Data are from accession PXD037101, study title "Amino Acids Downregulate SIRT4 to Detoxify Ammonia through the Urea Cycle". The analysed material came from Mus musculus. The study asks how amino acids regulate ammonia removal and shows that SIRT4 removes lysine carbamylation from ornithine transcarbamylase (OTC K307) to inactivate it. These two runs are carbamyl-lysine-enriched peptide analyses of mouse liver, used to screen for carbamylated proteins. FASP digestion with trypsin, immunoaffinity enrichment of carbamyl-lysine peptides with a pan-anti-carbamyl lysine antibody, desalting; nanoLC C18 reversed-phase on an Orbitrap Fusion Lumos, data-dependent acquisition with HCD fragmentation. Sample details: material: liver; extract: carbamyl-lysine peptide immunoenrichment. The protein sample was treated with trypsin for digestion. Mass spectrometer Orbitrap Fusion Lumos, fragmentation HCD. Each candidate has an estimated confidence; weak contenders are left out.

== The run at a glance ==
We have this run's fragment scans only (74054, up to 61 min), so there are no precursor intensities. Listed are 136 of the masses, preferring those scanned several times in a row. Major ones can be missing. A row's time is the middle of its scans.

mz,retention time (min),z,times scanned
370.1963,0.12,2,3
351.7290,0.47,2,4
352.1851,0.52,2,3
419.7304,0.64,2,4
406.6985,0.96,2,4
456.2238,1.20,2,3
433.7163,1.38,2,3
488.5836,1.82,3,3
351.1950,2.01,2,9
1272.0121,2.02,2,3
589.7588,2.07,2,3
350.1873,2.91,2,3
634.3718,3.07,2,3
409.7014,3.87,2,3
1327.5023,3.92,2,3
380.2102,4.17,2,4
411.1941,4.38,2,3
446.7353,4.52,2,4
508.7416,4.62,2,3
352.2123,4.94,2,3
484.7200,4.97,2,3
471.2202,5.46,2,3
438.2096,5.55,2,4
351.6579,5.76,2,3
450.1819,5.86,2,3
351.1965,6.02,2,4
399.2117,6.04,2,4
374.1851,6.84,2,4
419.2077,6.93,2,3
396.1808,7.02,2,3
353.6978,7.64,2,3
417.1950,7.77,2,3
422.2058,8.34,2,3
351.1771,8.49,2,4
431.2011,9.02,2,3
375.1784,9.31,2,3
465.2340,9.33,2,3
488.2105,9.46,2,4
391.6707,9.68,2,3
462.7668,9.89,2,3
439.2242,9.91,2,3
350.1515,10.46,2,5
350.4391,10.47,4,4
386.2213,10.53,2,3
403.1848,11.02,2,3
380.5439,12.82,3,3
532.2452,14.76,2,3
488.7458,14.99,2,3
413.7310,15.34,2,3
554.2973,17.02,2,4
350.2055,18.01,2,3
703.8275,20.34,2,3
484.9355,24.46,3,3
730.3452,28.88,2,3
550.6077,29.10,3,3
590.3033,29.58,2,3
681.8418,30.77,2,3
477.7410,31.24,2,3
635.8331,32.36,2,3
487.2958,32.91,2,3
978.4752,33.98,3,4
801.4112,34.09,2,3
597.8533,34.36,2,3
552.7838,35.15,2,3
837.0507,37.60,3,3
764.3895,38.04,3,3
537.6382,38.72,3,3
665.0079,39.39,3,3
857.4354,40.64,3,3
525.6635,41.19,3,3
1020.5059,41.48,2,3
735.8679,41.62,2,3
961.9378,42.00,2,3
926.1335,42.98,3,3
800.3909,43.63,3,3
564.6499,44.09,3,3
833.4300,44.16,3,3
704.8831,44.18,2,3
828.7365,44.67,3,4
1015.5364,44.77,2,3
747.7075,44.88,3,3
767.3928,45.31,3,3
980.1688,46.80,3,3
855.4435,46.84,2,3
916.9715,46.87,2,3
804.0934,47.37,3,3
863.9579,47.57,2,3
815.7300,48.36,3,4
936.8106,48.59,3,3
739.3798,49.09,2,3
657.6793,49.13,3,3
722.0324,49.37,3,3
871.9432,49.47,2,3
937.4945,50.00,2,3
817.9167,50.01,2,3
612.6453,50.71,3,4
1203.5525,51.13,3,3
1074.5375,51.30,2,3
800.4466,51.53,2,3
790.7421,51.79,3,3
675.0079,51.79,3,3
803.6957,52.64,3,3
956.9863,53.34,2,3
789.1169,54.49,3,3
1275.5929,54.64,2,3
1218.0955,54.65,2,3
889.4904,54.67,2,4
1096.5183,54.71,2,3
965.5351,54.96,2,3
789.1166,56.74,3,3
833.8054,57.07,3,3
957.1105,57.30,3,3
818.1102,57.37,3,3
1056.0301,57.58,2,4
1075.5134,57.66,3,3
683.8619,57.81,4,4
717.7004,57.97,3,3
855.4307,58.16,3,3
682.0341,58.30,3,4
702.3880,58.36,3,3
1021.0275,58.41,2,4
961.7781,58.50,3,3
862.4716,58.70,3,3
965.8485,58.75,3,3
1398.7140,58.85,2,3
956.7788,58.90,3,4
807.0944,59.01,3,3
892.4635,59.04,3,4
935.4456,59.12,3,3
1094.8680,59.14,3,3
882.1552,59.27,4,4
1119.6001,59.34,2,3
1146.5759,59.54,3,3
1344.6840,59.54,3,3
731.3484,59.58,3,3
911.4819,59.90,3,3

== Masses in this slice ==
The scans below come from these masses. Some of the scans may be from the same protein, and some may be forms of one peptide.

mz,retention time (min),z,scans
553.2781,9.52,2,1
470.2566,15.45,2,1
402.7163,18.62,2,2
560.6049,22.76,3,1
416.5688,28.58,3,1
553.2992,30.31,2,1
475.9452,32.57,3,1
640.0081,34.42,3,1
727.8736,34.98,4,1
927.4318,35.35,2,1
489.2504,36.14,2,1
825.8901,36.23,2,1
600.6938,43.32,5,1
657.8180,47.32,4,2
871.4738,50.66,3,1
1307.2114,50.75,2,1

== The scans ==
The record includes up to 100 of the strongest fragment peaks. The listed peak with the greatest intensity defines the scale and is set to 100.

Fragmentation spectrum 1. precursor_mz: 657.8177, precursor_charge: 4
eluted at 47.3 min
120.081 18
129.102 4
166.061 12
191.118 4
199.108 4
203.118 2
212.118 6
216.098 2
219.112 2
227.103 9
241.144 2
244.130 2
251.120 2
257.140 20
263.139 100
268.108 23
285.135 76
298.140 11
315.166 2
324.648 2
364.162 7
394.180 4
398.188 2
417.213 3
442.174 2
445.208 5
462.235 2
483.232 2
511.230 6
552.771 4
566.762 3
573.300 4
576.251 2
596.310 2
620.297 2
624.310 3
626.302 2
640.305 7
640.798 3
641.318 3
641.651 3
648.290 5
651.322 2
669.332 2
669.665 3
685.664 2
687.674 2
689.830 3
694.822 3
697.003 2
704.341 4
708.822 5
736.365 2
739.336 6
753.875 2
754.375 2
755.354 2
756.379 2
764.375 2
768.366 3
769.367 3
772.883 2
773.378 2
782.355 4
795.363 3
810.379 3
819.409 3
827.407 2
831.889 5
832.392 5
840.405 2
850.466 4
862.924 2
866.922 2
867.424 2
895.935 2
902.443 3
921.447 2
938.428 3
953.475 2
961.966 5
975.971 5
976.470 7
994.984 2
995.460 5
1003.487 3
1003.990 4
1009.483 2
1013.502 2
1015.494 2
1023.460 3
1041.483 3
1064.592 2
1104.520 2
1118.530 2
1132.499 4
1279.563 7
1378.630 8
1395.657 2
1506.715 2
Matched peaks: 263.139 (y2), 394.180 (y3), 285.135 (b2), 511.230 (b4), 648.290 (b5), 324.648 (b5^2), 795.363 (b6), 398.188 (b6^2), 1023.460 (b8), 1279.563 (b11), 640.305 (b11^2), 708.822 (b12^2), 782.355 (b13^2), 831.889 (b14^2), 895.935 (b15^2), 257.140 (a2), 483.232 (a4), 620.297 (a5), 191.118 (int. AF-CO), 199.108 (int. PE-CO), 219.112 (int. AF), 227.103 (int. PE), 298.140 (int. PEA), 364.162 (int. HPE), 445.208 (int. PEAF), 576.251 (int. PEAFM), 624.310 (int. PEHFL), 739.336 (int. PEHFLD), 120.081 (Imm-F), 832.392 (b14^2+i)
Assignment: FHPEHFLDAQGHFVKPEAFMPF
How sure: firm, 99%
From: Cytochrome P450 2D10 (Cyp2d10, P24456) (or a close relative)

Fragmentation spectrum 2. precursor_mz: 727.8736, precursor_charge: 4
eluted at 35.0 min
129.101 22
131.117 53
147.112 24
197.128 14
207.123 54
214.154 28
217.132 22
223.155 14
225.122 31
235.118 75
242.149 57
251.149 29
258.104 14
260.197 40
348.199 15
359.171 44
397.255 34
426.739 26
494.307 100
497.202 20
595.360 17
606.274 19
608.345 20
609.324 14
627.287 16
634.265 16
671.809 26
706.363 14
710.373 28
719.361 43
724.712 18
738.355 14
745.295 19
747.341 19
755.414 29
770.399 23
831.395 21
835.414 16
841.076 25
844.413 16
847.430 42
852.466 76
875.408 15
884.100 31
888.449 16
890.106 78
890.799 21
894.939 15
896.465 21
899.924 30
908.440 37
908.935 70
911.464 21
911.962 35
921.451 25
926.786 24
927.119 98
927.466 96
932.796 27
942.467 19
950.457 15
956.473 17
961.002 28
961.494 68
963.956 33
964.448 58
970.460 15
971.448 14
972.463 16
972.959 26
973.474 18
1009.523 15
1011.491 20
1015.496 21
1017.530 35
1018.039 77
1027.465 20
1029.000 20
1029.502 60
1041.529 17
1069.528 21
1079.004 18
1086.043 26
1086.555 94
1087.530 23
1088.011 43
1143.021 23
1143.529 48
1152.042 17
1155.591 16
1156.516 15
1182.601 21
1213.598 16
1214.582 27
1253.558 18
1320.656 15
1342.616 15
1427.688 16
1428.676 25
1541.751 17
Matched peaks: 147.112 (y1), 260.197 (y2), 397.255 (y3), 494.307 (y4), 608.345 (y5), 755.414 (y6), 852.466 (y7), 426.739 (y7^2), 911.464 (y16^2), 961.002 (y17^2), 1017.530 (y18^2), 242.149 (b2), 738.355 (b6), 875.408 (b7), 1029.000 (b18^2), 921.451 (b24^3), 129.101 (y1-H2O), 225.122 (b2-NH3), 970.460 (b8-H2O), 971.448 (b8-NH3), 1069.528 (b9-H2O), 770.399 (b13-NH3^2), 927.466 (b16-H2O^2), 956.473 (b17-NH3^2), 214.154 (a2), 348.199 (int. PHL), 359.171 (int. PFN), 706.363 (int. PFNPHL), 911.962 (y16^2+i), 1018.039 (y18^2+i)
Assignment: IQEETHHLVEAIREEGGQPFNPHLK
How sure: firm, 99%
From: Cytochrome P450 2J5 (Cyp2j5, O54749)

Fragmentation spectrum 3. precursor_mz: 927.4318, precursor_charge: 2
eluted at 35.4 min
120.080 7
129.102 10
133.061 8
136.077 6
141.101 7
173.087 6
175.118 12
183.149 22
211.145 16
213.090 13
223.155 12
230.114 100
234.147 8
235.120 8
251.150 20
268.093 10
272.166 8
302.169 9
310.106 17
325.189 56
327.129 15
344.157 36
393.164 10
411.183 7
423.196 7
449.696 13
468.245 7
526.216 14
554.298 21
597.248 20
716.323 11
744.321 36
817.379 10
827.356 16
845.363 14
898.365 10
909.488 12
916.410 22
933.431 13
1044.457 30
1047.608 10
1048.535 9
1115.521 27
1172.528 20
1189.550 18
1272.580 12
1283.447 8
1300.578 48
Matched peaks: 133.061 (y1), 230.114 (y2), 344.157 (y3), 554.298 (y5), 251.150 (b2), 411.183 (b3), 526.216 (b4), 597.248 (b5), 744.321 (b6), 845.363 (b7), 916.410 (b8), 1044.457 (b9), 1172.528 (b11), 1300.578 (b12), 213.090 (y2-NH3), 327.129 (y3-NH3), 393.164 (b3-H2O), 827.356 (b7-H2O), 449.696 (b8-H2O^2), 223.155 (a2), 716.323 (a6), 1272.580 (a12), 183.149 (int. PI-CO), 211.145 (int. PI), 325.189 (int. PIN), 120.080 (Imm-F)
Assignment: HLC[Carbamidomethyl]DAFTAQAGQPINPN
How sure: firm, 99%
From: Cytochrome P450 2D10 (Cyp2d10, P24456) (or a close relative)

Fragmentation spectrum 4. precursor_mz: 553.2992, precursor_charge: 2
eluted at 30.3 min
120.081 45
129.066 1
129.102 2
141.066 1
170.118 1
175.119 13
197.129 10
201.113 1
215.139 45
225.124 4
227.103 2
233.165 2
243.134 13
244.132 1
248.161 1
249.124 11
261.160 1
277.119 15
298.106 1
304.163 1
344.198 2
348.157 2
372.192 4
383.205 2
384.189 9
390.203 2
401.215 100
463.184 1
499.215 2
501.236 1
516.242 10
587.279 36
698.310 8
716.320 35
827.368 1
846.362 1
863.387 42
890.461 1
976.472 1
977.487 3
Matched peaks: 248.161 (y2), 890.461 (y7), 977.487 (y8), 129.102 (y1-H2O)
Assignment: KSLEDWVTK
How sure: good, 90%
From: Cytochrome P450 2D10 (Cyp2d10, P24456) (or a close relative)
Further peaks fit a co-eluting peptide: ELFEADPER (2+), giving 175.119 (y1), 243.134 (b2), 304.163 (y2), 390.203 (b3), 401.215 (y3), 516.242 (y4), 587.279 (y5), 716.320 (y6), 863.387 (y7), 976.472 (y8)

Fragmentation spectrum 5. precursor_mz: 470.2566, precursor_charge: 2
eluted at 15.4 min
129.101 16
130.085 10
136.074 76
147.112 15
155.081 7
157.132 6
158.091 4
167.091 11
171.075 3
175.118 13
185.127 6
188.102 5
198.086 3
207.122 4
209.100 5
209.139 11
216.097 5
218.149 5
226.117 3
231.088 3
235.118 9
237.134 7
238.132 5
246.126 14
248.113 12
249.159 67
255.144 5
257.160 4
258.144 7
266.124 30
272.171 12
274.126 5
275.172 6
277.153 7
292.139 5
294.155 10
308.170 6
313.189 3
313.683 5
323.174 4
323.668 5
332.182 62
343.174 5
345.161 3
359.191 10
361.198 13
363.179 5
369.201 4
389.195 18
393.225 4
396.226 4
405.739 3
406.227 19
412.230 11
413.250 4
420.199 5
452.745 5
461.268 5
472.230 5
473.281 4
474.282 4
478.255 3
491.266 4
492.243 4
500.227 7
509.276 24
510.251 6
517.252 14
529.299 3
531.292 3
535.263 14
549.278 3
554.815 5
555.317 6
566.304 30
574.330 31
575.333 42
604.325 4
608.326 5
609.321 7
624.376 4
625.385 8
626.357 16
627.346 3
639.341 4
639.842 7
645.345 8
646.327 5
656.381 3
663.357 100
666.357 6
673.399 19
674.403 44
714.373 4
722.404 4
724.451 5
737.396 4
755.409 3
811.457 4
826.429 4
Matched peaks: 147.112 (y1), 275.172 (y2), 412.230 (y3), 255.144 (y4^2), 566.304 (y5), 663.357 (y6), 332.182 (y6^2), 277.153 (b2), 129.101 (y1-H2O), 130.085 (y1-NH3), 257.160 (y2-H2O), 258.144 (y2-NH3), 549.278 (y5-NH3), 646.327 (y6-NH3), 323.668 (y6-NH3^2), 249.159 (a2), 292.139 (int. GPH), 363.179 (int. PHQ), 389.195 (int. PGPH), 420.199 (int. GPHQ), 517.252 (int. PGPHQ), 136.074 (Imm-Y)
Assignment: YLPGPHQK
How sure: firm, 99%
From: Cytochrome P450 2J5 (Cyp2j5, O54749)

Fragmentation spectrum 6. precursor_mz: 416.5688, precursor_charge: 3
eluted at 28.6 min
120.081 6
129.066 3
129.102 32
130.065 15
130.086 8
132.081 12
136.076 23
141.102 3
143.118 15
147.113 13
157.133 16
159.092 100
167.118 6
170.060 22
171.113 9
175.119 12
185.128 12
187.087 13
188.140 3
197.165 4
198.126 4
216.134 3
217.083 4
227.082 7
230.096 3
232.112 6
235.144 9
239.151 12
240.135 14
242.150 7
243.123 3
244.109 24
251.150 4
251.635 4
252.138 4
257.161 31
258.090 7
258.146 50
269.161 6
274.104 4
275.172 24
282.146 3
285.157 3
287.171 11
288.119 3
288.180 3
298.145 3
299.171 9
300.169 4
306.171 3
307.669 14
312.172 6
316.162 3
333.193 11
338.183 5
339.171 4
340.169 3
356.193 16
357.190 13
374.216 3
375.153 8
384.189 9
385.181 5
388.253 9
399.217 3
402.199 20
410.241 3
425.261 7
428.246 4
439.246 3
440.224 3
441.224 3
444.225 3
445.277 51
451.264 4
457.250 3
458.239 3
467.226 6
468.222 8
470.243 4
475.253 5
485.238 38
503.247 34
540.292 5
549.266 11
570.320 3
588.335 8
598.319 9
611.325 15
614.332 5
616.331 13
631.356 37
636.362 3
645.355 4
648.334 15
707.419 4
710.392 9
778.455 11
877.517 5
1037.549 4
Matched peaks: 147.113 (y1), 275.172 (y2), 388.253 (y3), 445.277 (y4), 631.356 (y5), 216.134 (b2), 287.171 (b3), 402.199 (b4), 503.247 (b5), 616.331 (b6), 129.102 (y1-H2O), 130.086 (y1-NH3), 257.161 (y2-H2O), 258.146 (y2-NH3), 428.246 (y4-NH3), 614.332 (y5-NH3), 307.669 (y5-NH3^2), 198.126 (b2-H2O), 269.161 (b3-H2O), 384.189 (b4-H2O), 485.238 (b5-H2O), 243.123 (b5-H2O^2), 598.319 (b6-H2O), 188.140 (a2), 475.253 (a5), 588.335 (a6), 143.118 (int. GI-CO), 171.113 (int. GI), 217.083 (int. DT), 242.150 (int. IQ), 244.109 (int. WG), 274.104 (int. SAD), 288.119 (int. ADT), 299.171 (int. GIQ), 300.169 (int. LW), 357.190 (int. LWG), 375.153 (int. SADT), 458.239 (int. TLWG), 159.092 (Imm-W)
Assignment: KSADTLWGIQK as its M+1 isotope
How sure: good, 90%
From: L-lactate dehydrogenase A chain (Ldha, P06151)

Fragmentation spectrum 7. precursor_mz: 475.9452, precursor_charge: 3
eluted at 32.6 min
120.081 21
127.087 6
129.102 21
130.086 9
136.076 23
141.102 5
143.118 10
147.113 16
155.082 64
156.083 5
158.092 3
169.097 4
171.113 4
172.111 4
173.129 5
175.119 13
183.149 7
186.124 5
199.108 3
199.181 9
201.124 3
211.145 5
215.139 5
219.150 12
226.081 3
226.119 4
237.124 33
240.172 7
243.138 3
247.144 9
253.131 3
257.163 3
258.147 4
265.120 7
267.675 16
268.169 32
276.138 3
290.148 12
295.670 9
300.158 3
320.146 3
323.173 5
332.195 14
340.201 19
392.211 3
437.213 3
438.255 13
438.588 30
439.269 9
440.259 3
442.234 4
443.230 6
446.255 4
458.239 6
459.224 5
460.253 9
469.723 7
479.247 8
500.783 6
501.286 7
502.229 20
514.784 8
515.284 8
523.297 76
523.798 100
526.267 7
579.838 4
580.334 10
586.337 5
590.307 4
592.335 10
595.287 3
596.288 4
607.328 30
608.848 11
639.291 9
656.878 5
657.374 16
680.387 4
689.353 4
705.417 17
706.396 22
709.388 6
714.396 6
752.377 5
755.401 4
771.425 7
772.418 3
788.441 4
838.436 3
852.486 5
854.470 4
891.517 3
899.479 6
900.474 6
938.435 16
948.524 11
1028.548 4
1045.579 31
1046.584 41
Matched peaks: 147.113 (y1), 332.195 (y3), 460.253 (y4), 607.328 (y5), 706.396 (y6), 891.517 (y7), 446.255 (y7^2), 948.524 (y8), 1045.579 (y9), 523.297 (y9^2), 579.838 (y10^2), 656.878 (y12^2), 438.255 (y12^3), 211.145 (b2), 268.169 (b3), 129.102 (y1-H2O), 130.086 (y1-NH3), 257.163 (y2-H2O), 258.147 (y2-NH3), 443.230 (y4-NH3), 689.353 (y6-NH3), 1028.548 (y9-NH3), 514.784 (y9-NH3^2), 183.149 (a2), 240.172 (a3), 340.201 (int. PGK[Carbamidomethyl]), 439.269 (int. PGK[Carbamidomethyl]V), 586.337 (int. PGK[Carbamidomethyl]VF), 714.396 (int. PGK[Carbamidomethyl]VFQ), 120.081 (Imm-F), 515.284 (y9-NH3^2+i), 1046.584 (y9+i)
Assignment: IPGLPGK[Carbamidomethyl]VFQGQK
How sure: fair, 75%
Lower-ranked matches: something else (speculative, 25%)
From: Cytochrome P450 2D10 (Cyp2d10, P24456), if the peptide is right

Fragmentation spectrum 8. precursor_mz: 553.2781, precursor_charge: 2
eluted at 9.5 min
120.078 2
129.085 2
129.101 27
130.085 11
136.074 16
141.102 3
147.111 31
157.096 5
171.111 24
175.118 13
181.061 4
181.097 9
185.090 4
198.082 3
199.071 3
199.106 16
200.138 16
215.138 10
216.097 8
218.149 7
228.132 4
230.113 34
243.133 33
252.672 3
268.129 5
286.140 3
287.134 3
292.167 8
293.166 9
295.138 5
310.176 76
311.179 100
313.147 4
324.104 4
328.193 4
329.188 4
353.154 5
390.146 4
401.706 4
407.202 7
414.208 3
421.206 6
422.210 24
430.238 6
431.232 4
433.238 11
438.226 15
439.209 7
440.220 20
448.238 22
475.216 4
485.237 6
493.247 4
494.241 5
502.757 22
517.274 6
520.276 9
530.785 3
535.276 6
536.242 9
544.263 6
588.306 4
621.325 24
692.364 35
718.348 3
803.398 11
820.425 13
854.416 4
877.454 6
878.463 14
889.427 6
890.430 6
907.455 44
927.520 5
Matched peaks: 147.111 (y1), 218.149 (y2), 433.238 (y4), 520.276 (y5), 621.325 (y6), 692.364 (y7), 820.425 (y8), 907.455 (y9), 502.757 (y10^2), 199.106 (b2), 286.140 (b3), 485.237 (b5), 130.085 (y1-NH3), 200.138 (y2-H2O), 329.188 (y3-NH3), 803.398 (y8-NH3), 401.706 (y8-H2O^2), 889.427 (y9-H2O), 890.430 (y9-NH3), 494.241 (y10-NH3^2), 181.097 (b2-H2O), 268.129 (b3-H2O), 171.111 (a2), 544.263 (prec-H2O^2), 287.134 (int. SQA)
Assignment: TPSQATSSQAK
How sure: firm, 99%
From: Membrane-bound acylglycerophosphatidylinositol O-acyltransferase MBOAT7 (Mboat7, Q8CHK3)

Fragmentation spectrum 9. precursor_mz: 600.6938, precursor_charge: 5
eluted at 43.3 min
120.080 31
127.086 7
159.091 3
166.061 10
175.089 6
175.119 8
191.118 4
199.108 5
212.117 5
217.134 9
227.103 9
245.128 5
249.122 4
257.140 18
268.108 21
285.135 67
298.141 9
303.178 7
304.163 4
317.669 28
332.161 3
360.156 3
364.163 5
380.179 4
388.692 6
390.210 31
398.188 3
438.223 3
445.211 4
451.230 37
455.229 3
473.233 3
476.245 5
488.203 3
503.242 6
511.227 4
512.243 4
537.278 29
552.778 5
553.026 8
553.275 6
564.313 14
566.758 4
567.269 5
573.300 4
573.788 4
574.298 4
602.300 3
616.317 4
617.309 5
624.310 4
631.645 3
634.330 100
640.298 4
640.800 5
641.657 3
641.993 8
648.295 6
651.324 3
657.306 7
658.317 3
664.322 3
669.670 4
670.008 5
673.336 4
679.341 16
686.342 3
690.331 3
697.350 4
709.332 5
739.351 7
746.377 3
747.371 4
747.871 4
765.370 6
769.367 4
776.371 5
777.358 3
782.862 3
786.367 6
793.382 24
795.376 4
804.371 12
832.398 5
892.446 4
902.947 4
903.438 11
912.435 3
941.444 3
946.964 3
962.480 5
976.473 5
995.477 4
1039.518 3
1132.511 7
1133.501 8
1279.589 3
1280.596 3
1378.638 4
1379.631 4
Compared with scan 1, the neutral mass is about 371.19 Da heavier. Shared peaks include that scan's b2, b4, b5, b6^2, b11 and b11^2. Moved by the same mass: that scan's y2 to 634.330 (y6 here), y3 to 765.370 (y7 here).
Matched peaks: 175.119 (y1), 303.178 (y3), 390.210 (y4), 537.278 (y5), 634.330 (y6), 317.669 (y6^2), 765.370 (y7), 912.435 (y8), 574.298 (y15^3), 285.135 (b2), 511.227 (b4), 648.295 (b5), 398.188 (b6^2), 512.243 (b8^2), 1279.589 (b11), 640.298 (b11^2), 616.317 (y6-H2O), 617.309 (y6-NH3), 747.371 (y7-H2O), 777.358 (b6-H2O), 257.140 (a2), 199.108 (int. PE-CO), 217.134 (int. PF-CO), 227.103 (int. PE), 245.128 (int. PF), 298.141 (int. PEA), 332.161 (int. PFS), 364.163 (int. HPE), 445.211 (int. PEAF), 120.080 (Imm-F), 640.800 (b11^2+i), 1280.596 (b11+i)
Assignment: FHPEHFLDAQGHFVKPEAFMPFSAGR
How sure: firm, 99%
From: Cytochrome P450 2D10 (Cyp2d10, P24456) (or a close relative)

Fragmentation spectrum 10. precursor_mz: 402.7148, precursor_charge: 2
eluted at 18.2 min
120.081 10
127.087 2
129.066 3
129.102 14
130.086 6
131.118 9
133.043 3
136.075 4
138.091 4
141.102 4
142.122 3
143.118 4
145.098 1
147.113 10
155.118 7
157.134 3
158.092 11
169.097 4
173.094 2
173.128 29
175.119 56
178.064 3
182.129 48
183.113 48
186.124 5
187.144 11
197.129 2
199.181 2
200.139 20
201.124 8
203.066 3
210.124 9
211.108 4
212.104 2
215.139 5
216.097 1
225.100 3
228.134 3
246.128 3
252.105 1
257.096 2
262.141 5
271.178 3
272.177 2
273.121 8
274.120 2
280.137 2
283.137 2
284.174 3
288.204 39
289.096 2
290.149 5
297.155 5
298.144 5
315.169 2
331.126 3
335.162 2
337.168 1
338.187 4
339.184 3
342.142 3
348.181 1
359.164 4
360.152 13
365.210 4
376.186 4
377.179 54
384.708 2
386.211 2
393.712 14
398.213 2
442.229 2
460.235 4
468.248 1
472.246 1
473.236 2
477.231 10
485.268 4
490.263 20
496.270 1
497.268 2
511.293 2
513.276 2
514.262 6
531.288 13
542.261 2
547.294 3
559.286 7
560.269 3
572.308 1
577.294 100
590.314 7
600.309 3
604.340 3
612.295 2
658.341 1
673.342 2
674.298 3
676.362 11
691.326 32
Matched peaks: 175.119 (y1), 290.149 (y2), 377.179 (y3), 490.263 (y4), 577.294 (y5), 676.362 (y6), 228.134 (b2), 315.169 (b3), 158.092 (y1-NH3), 273.121 (y2-NH3), 359.164 (y3-H2O), 360.152 (y3-NH3), 473.236 (y4-NH3), 559.286 (y5-H2O), 560.269 (y5-NH3), 210.124 (b2-H2O), 211.108 (b2-NH3), 297.155 (b3-H2O), 298.144 (b3-NH3), 497.268 (b5-H2O), 612.295 (b6-H2O), 200.139 (a2), 393.712 (prec-H2O^2), 173.128 (int. SL-CO), 183.113 (int. SL-H2O), 201.124 (int. SL), 203.066 (int. SD)
Assignment: QVSLSDR
How sure: firm, 99%
From: Cytochrome P450 2J5 (Cyp2j5, O54749)

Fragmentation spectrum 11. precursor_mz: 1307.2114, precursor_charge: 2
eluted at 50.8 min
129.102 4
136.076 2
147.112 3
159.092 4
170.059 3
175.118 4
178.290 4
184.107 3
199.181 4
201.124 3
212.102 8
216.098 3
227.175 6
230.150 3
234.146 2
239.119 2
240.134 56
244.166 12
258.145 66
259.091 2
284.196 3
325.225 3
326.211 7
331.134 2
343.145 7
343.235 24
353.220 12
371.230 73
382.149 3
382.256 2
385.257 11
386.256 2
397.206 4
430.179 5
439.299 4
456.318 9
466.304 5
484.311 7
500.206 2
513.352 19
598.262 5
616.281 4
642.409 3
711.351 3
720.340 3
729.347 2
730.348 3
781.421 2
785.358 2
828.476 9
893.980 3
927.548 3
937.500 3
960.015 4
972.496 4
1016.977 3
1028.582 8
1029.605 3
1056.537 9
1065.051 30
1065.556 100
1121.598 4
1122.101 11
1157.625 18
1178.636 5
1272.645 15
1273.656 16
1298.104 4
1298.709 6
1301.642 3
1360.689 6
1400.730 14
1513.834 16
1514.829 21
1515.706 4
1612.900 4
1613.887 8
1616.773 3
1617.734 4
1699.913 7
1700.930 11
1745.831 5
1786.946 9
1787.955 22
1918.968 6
Matched peaks: 175.118 (y1), 385.257 (y3), 513.352 (y4), 828.476 (y6), 927.548 (y7), 1028.582 (y8), 1157.625 (y9), 1272.645 (y10), 1400.730 (y11), 1513.834 (y12), 1612.900 (y13), 1699.913 (y14), 1786.946 (y15), 893.980 (y15^2), 1065.051 (y18^2), 1121.598 (y19^2), 258.145 (b3), 371.230 (b4), 484.311 (b5), 1056.537 (y18-NH3^2), 240.134 (b3-H2O), 353.220 (b4-H2O), 466.304 (b5-H2O), 230.150 (a3), 343.235 (a4), 456.318 (a5), 184.107 (int. PN-CO), 199.181 (int. IL-CO), 201.124 (int. SI), 212.102 (int. PN), 227.175 (int. IL), 343.145 (int. PNM), 159.092 (Imm-W), 1065.556 (y18^2+i), 1122.101 (y19^2+i), 1273.656 (y10+i), 1514.829 (y12+i), 1700.930 (y14+i), 1787.955 (y15+i)
Assignment: GSILIPNMSSVLKDETVWEKPLR as its M+1 isotope
How sure: firm, 98%
From: Cytochrome P450 2D10 (Cyp2d10, P24456)

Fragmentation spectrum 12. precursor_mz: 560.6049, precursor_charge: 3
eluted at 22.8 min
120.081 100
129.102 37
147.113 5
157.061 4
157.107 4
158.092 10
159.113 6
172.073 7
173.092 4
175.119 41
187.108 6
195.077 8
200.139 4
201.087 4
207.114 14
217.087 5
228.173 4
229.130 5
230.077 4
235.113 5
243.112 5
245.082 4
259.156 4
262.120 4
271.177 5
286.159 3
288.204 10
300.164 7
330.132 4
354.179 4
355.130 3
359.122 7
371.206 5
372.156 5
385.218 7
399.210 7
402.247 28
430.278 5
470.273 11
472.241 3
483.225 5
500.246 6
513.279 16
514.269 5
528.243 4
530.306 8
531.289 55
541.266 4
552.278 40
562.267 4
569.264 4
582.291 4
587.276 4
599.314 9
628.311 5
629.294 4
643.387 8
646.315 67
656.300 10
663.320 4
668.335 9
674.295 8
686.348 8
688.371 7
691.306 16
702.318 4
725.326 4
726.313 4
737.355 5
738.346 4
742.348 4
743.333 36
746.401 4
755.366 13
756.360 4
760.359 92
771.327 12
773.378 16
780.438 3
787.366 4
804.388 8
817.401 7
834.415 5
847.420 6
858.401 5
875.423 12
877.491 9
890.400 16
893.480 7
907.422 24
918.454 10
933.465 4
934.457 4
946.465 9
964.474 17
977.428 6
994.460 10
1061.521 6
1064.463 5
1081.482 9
Matched peaks: 175.119 (y1), 288.204 (y2), 402.247 (y3), 531.289 (y4), 646.315 (y5), 760.359 (y6), 907.422 (y7), 994.460 (y8), 1081.482 (y9), 228.173 (b2), 470.273 (b5), 599.314 (b6), 300.164 (b6^2), 686.348 (b7), 773.378 (b8), 157.107 (y1-H2O), 158.092 (y1-NH3), 271.177 (y2-NH3), 385.218 (y3-NH3), 513.279 (y4-H2O), 514.269 (y4-NH3), 628.311 (y5-H2O), 629.294 (y5-NH3), 742.348 (y6-H2O), 743.333 (y6-NH3), 890.400 (y7-NH3), 977.428 (y8-NH3), 1064.463 (y9-NH3), 582.291 (b6-NH3), 668.335 (b7-H2O), 755.366 (b8-H2O), 756.360 (b8-NH3), 172.073 (int. GN), 173.092 (int. AE-CO), 201.087 (int. AE), 230.077 (int. ND), 262.120 (int. FN), 359.122 (int. NDE), 371.206 (int. KGNA), 120.081 (Imm-F)
Assignment: VKGNAESSFNDENLR
How sure: good, 95%
From: Cytochrome P450 2D10 (Cyp2d10, P24456)
Further peaks fit a co-eluting peptide: RFEEELAAR (2+), giving 430.278 (y4), 691.306 (b5), 804.388 (b6), 817.401 (y7), 875.423 (b7), 946.465 (b8), 964.474 (y8)

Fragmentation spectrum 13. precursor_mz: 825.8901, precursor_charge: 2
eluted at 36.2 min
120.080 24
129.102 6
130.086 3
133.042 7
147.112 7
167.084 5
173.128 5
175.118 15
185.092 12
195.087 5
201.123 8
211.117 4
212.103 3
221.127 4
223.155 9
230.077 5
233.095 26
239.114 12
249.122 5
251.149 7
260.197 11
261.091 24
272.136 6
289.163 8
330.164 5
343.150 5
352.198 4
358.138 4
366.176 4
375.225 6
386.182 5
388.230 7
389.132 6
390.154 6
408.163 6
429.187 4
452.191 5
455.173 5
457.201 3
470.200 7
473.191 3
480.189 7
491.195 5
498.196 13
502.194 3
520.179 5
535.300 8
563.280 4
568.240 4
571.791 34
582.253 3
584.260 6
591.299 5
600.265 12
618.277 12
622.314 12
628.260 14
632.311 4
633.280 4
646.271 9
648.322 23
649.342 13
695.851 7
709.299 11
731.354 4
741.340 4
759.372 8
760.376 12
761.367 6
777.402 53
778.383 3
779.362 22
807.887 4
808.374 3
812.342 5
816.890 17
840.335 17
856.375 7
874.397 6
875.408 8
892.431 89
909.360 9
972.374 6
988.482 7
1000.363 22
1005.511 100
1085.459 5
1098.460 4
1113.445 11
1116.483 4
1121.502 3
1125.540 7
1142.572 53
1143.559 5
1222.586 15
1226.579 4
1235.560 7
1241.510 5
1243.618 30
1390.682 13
Matched peaks: 175.118 (y1), 289.163 (y2), 388.230 (y3), 535.300 (y4), 649.342 (y5), 777.402 (y6), 892.431 (y7), 1005.511 (y8), 1142.572 (y9), 571.791 (y9^2), 1243.618 (y10), 622.314 (y10^2), 1390.682 (y11), 695.851 (y11^2), 761.367 (y12^2), 261.091 (b2), 408.163 (b3), 646.271 (b5), 1116.483 (b9), 272.136 (y2-NH3), 632.311 (y5-NH3), 760.376 (y6-NH3), 875.408 (y7-NH3), 988.482 (y8-NH3), 1125.540 (y9-NH3), 563.280 (y9-NH3^2), 1226.579 (y10-NH3), 390.154 (b3-H2O), 491.195 (b4-H2O), 628.260 (b5-H2O), 741.340 (b6-H2O), 856.375 (b7-H2O), 1098.460 (b9-H2O), 233.095 (a2), 816.890 (prec-H2O^2), 211.117 (int. TH-CO), 221.127 (int. FT-CO), 223.155 (int. HL-CO), 239.114 (int. TH), 249.122 (int. FT), 251.149 (int. HL), 352.198 (int. THL), 358.138 (int. DQN), 366.176 (int. HLD), 386.182 (int. FTH), 120.080 (Imm-F)
Assignment: EMFTHLDQNFVNR
How sure: firm, 99%
From: Cytochrome P450 2J5 (Cyp2j5, O54749)

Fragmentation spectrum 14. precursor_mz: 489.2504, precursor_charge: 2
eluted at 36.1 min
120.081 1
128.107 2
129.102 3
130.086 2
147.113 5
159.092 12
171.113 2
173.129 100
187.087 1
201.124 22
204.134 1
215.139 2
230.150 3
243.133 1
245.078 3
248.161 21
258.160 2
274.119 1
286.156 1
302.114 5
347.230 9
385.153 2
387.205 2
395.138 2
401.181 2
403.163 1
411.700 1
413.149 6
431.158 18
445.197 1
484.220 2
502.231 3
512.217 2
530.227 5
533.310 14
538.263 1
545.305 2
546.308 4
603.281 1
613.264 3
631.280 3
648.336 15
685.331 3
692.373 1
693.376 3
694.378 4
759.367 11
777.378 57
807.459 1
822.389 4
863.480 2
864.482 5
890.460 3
Matched peaks: 147.113 (y1), 248.161 (y2), 347.230 (y3), 533.310 (y4), 648.336 (y5), 777.378 (y6), 890.460 (y7), 201.124 (b2), 445.197 (b4), 631.280 (b5), 129.102 (y1-H2O), 130.086 (y1-NH3), 230.150 (y2-H2O), 759.367 (y6-H2O), 613.264 (b5-H2O), 173.129 (a2), 603.281 (a5), 215.139 (int. LE-CO), 243.133 (int. LE), 245.078 (int. ED), 258.160 (int. WV-CO), 274.119 (int. DW-CO), 286.156 (int. WV), 302.114 (int. DW), 387.205 (int. WVT), 401.181 (int. DWV), 413.149 (int. EDW-H2O), 431.158 (int. EDW), 502.231 (int. DWVT), 530.227 (int. EDWV), 159.092 (Imm-W)
Assignment: SLEDWVTK
How sure: firm, 99%
From: Cytochrome P450 2D10 (Cyp2d10, P24456) (or a close relative)

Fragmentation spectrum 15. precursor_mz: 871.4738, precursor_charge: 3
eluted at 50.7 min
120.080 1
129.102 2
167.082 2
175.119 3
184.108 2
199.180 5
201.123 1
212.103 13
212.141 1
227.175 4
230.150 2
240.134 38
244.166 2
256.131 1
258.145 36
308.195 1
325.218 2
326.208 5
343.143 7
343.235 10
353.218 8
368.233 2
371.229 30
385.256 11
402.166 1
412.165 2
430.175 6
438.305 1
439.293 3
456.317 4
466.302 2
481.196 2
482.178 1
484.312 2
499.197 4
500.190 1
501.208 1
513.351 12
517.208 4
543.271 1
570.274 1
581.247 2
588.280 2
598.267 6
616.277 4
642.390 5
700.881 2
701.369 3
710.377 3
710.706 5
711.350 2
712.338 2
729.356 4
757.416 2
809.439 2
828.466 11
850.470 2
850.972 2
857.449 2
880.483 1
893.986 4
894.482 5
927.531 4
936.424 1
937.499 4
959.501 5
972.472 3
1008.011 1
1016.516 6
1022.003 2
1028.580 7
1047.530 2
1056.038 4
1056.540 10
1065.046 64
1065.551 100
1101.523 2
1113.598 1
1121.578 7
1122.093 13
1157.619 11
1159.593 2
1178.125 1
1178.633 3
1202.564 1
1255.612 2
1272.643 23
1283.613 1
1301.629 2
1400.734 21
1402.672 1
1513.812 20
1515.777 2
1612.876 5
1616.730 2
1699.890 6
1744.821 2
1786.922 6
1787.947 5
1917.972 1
Matched peaks: 175.119 (y1), 385.256 (y3), 513.351 (y4), 642.390 (y5), 828.466 (y6), 927.531 (y7), 1028.580 (y8), 1157.619 (y9), 1272.643 (y10), 1400.734 (y11), 700.881 (y11^2), 1513.812 (y12), 757.416 (y12^2), 1612.876 (y13), 1699.890 (y14), 850.470 (y14^2), 1786.922 (y15), 893.986 (y15^2), 1917.972 (y16), 959.501 (y16^2), 1016.516 (y17^2), 1065.046 (y18^2), 1121.578 (y19^2), 1178.125 (y20^2), 258.145 (b3), 371.229 (b4), 484.312 (b5), 368.233 (y3-NH3), 1255.612 (y10-NH3), 1008.011 (y17-NH3^2), 1056.038 (y18-H2O^2), 1056.540 (y18-NH3^2), 240.134 (b3-H2O), 353.218 (b4-H2O), 466.302 (b5-H2O), 809.439 (b8-NH3), 230.150 (a3), 456.317 (a5), 184.108 (int. PN-CO), 199.180 (int. IL-CO), 201.123 (int. SI), 212.103 (int. PN), 227.175 (int. IL), 343.143 (int. PNM), 430.175 (int. PNMS), 850.972 (y14^2+i), 894.482 (y15^2+i), 1065.551 (y18^2+i), 1178.633 (y20^2+i)
Assignment: GSILIPNMSSVLKDETVWEKPLR
How sure: firm, 99%
From: Cytochrome P450 2D10 (Cyp2d10, P24456)

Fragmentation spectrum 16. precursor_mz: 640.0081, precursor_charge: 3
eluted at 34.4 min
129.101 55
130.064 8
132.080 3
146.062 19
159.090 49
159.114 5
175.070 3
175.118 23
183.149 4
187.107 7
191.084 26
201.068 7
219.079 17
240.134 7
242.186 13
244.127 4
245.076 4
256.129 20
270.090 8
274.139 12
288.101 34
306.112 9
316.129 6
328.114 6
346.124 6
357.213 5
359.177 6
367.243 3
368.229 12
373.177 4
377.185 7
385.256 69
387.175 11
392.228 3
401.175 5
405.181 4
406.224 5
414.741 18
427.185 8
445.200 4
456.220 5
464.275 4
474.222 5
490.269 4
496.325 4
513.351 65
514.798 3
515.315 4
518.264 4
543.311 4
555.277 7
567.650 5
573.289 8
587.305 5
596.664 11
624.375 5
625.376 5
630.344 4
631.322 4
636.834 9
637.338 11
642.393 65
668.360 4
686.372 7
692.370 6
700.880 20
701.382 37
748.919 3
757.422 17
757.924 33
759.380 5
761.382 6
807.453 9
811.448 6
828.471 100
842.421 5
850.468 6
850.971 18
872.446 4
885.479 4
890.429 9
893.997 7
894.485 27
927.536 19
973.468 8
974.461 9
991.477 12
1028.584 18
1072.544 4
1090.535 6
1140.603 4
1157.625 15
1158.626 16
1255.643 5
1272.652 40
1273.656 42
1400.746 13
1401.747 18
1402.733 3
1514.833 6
Against scan 15, this peptide measures about 694.40 Da lighter. The peaks in common include that scan's y8, y9, y10, y11, y11^2, y12^2, y14^2 and y15^2.
Matched peaks: 175.118 (y1), 385.256 (y3), 513.351 (y4), 642.393 (y5), 828.471 (y6), 414.741 (y6^2), 927.536 (y7), 464.275 (y7^2), 1028.584 (y8), 514.798 (y8^2), 1157.625 (y9), 1272.652 (y10), 636.834 (y10^2), 1400.746 (y11), 700.880 (y11^2), 757.422 (y12^2), 850.468 (y14^2), 893.997 (y15^2), 219.079 (b2), 306.112 (b3), 405.181 (b4), 518.264 (b5), 761.382 (b7), 890.429 (b8), 991.477 (b9), 1090.535 (b10), 872.446 (b15^2), 367.243 (y3-H2O), 368.229 (y3-NH3), 496.325 (y4-NH3), 624.375 (y5-H2O), 811.448 (y6-NH3), 406.224 (y6-NH3^2), 1140.603 (y9-NH3), 1255.643 (y10-NH3), 692.370 (y11-NH3^2), 885.479 (y15-NH3^2), 201.068 (b2-H2O), 288.101 (b3-H2O), 387.175 (b4-H2O), 973.468 (b9-H2O), 974.461 (b9-NH3), 1072.544 (b10-H2O), 191.084 (a2), 377.185 (a4), 490.269 (a5), 159.114 (int. SV-CO), 175.070 (int. SS), 187.107 (int. SV), 242.186 (int. LK), 244.127 (int. KD), 245.076 (int. DE), 256.129 (int. SSV-H2O), 274.139 (int. SSV), 316.129 (int. WE), 328.114 (int. DET-H2O), 346.124 (int. DET), 357.213 (int. LKD), 474.222 (int. KDET), 159.090 (Imm-W), 637.338 (y10^2+i), 1158.626 (y9+i), 1273.656 (y10+i), 1401.747 (y11+i)
Assignment: MSSVLKDETVWEKPLR
How sure: firm, 99%
From: Cytochrome P450 2D10 (Cyp2d10, P24456) (or a close relative)

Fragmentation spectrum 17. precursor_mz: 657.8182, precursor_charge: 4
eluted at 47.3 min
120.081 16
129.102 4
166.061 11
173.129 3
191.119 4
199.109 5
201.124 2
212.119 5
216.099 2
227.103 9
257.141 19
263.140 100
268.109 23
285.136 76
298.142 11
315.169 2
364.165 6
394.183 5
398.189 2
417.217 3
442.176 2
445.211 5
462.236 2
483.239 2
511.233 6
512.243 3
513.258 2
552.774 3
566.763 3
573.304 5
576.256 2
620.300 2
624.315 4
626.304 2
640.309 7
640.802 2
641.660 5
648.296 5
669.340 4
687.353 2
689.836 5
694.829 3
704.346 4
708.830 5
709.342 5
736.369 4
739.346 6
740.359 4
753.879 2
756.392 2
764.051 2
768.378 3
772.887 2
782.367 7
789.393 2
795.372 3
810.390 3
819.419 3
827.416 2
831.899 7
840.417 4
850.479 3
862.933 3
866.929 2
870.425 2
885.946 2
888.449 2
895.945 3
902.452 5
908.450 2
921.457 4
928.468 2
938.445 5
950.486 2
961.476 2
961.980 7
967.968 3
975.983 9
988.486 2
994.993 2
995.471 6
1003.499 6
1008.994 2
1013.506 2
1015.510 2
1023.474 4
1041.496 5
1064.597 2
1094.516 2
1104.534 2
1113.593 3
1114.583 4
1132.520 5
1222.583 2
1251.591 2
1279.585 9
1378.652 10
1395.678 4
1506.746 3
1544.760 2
Same precursor as scan 1 and at about the same time. Shared peaks include scan 1's b11, b11^2, b12^2, b13^2, b14^2, b15^2, y2 and y3.
Matched peaks: 263.140 (y2), 394.183 (y3), 285.136 (b2), 511.233 (b4), 648.296 (b5), 795.372 (b6), 398.189 (b6^2), 908.450 (b7), 1023.474 (b8), 512.243 (b8^2), 1094.516 (b9), 1222.583 (b10), 1279.585 (b11), 640.309 (b11^2), 708.830 (b12^2), 782.367 (b13^2), 831.899 (b14^2), 895.945 (b15^2), 1008.994 (b17^2), 789.393 (b20^3), 257.141 (a2), 483.239 (a4), 620.300 (a5), 199.109 (int. PE-CO), 227.103 (int. PE), 298.142 (int. PEA), 364.165 (int. HPE), 445.211 (int. PEAF), 576.256 (int. PEAFM), 624.315 (int. PEHFL), 739.346 (int. PEHFLD), 120.081 (Imm-F)
Assignment: FHPEHFLDAQGHFVKPEAFMPF
How sure: firm, 99%
From: Cytochrome P450 2D10 (Cyp2d10, P24456) (or a close relative)

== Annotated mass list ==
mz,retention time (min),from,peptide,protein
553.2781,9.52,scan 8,TPSQATSSQAK,Mboat7
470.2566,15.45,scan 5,YLPGPHQK,Cyp2j5
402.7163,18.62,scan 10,QVSLSDR,Cyp2j5
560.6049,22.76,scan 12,VKGNAESSFNDENLR,Cyp2d10
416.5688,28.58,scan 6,KSADTLWGIQK as its M+1 isotope,Ldha
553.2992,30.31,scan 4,KSLEDWVTK,Cyp2d10 (or a close relative)
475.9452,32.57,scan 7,IPGLPGK[Carbamidomethyl]VFQGQK (uncertain),"Cyp2d10, if the peptide is right"
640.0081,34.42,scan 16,MSSVLKDETVWEKPLR,Cyp2d10 (or a close relative)
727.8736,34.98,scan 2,IQEETHHLVEAIREEGGQPFNPHLK,Cyp2j5
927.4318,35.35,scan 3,HLC[Carbamidomethyl]DAFTAQAGQPINPN,Cyp2d10 (or a close relative)
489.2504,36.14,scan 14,SLEDWVTK,Cyp2d10 (or a close relative)
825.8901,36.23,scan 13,EMFTHLDQNFVNR,Cyp2j5
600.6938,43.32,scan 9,FHPEHFLDAQGHFVKPEAFMPFSAGR,Cyp2d10 (or a close relative)
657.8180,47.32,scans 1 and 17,FHPEHFLDAQGHFVKPEAFMPF,Cyp2d10 (or a close relative)
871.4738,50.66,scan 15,GSILIPNMSSVLKDETVWEKPLR,Cyp2d10
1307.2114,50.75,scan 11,GSILIPNMSSVLKDETVWEKPLR as its M+1 isotope,Cyp2d10

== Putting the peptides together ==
- Scans 1, 3, 4, 9, 11, 12, 14, 15, 16 and 17: 8 peptides of Cytochrome P450 2D10 (Cyp2d10, P24456). These scans cover residues 150-158, 162-178, 285-299 and 395-443 of its 504 residues. 6 of the peptides could also come from a close relative. Scan 7 may belong here too.
- Scans 2, 5, 10 and 13: 4 peptides of Cytochrome P450 2J5 (Cyp2j5, O54749). These scans cover residues 99-111, 159-183, 239-246 and 349-355 of its 501 residues.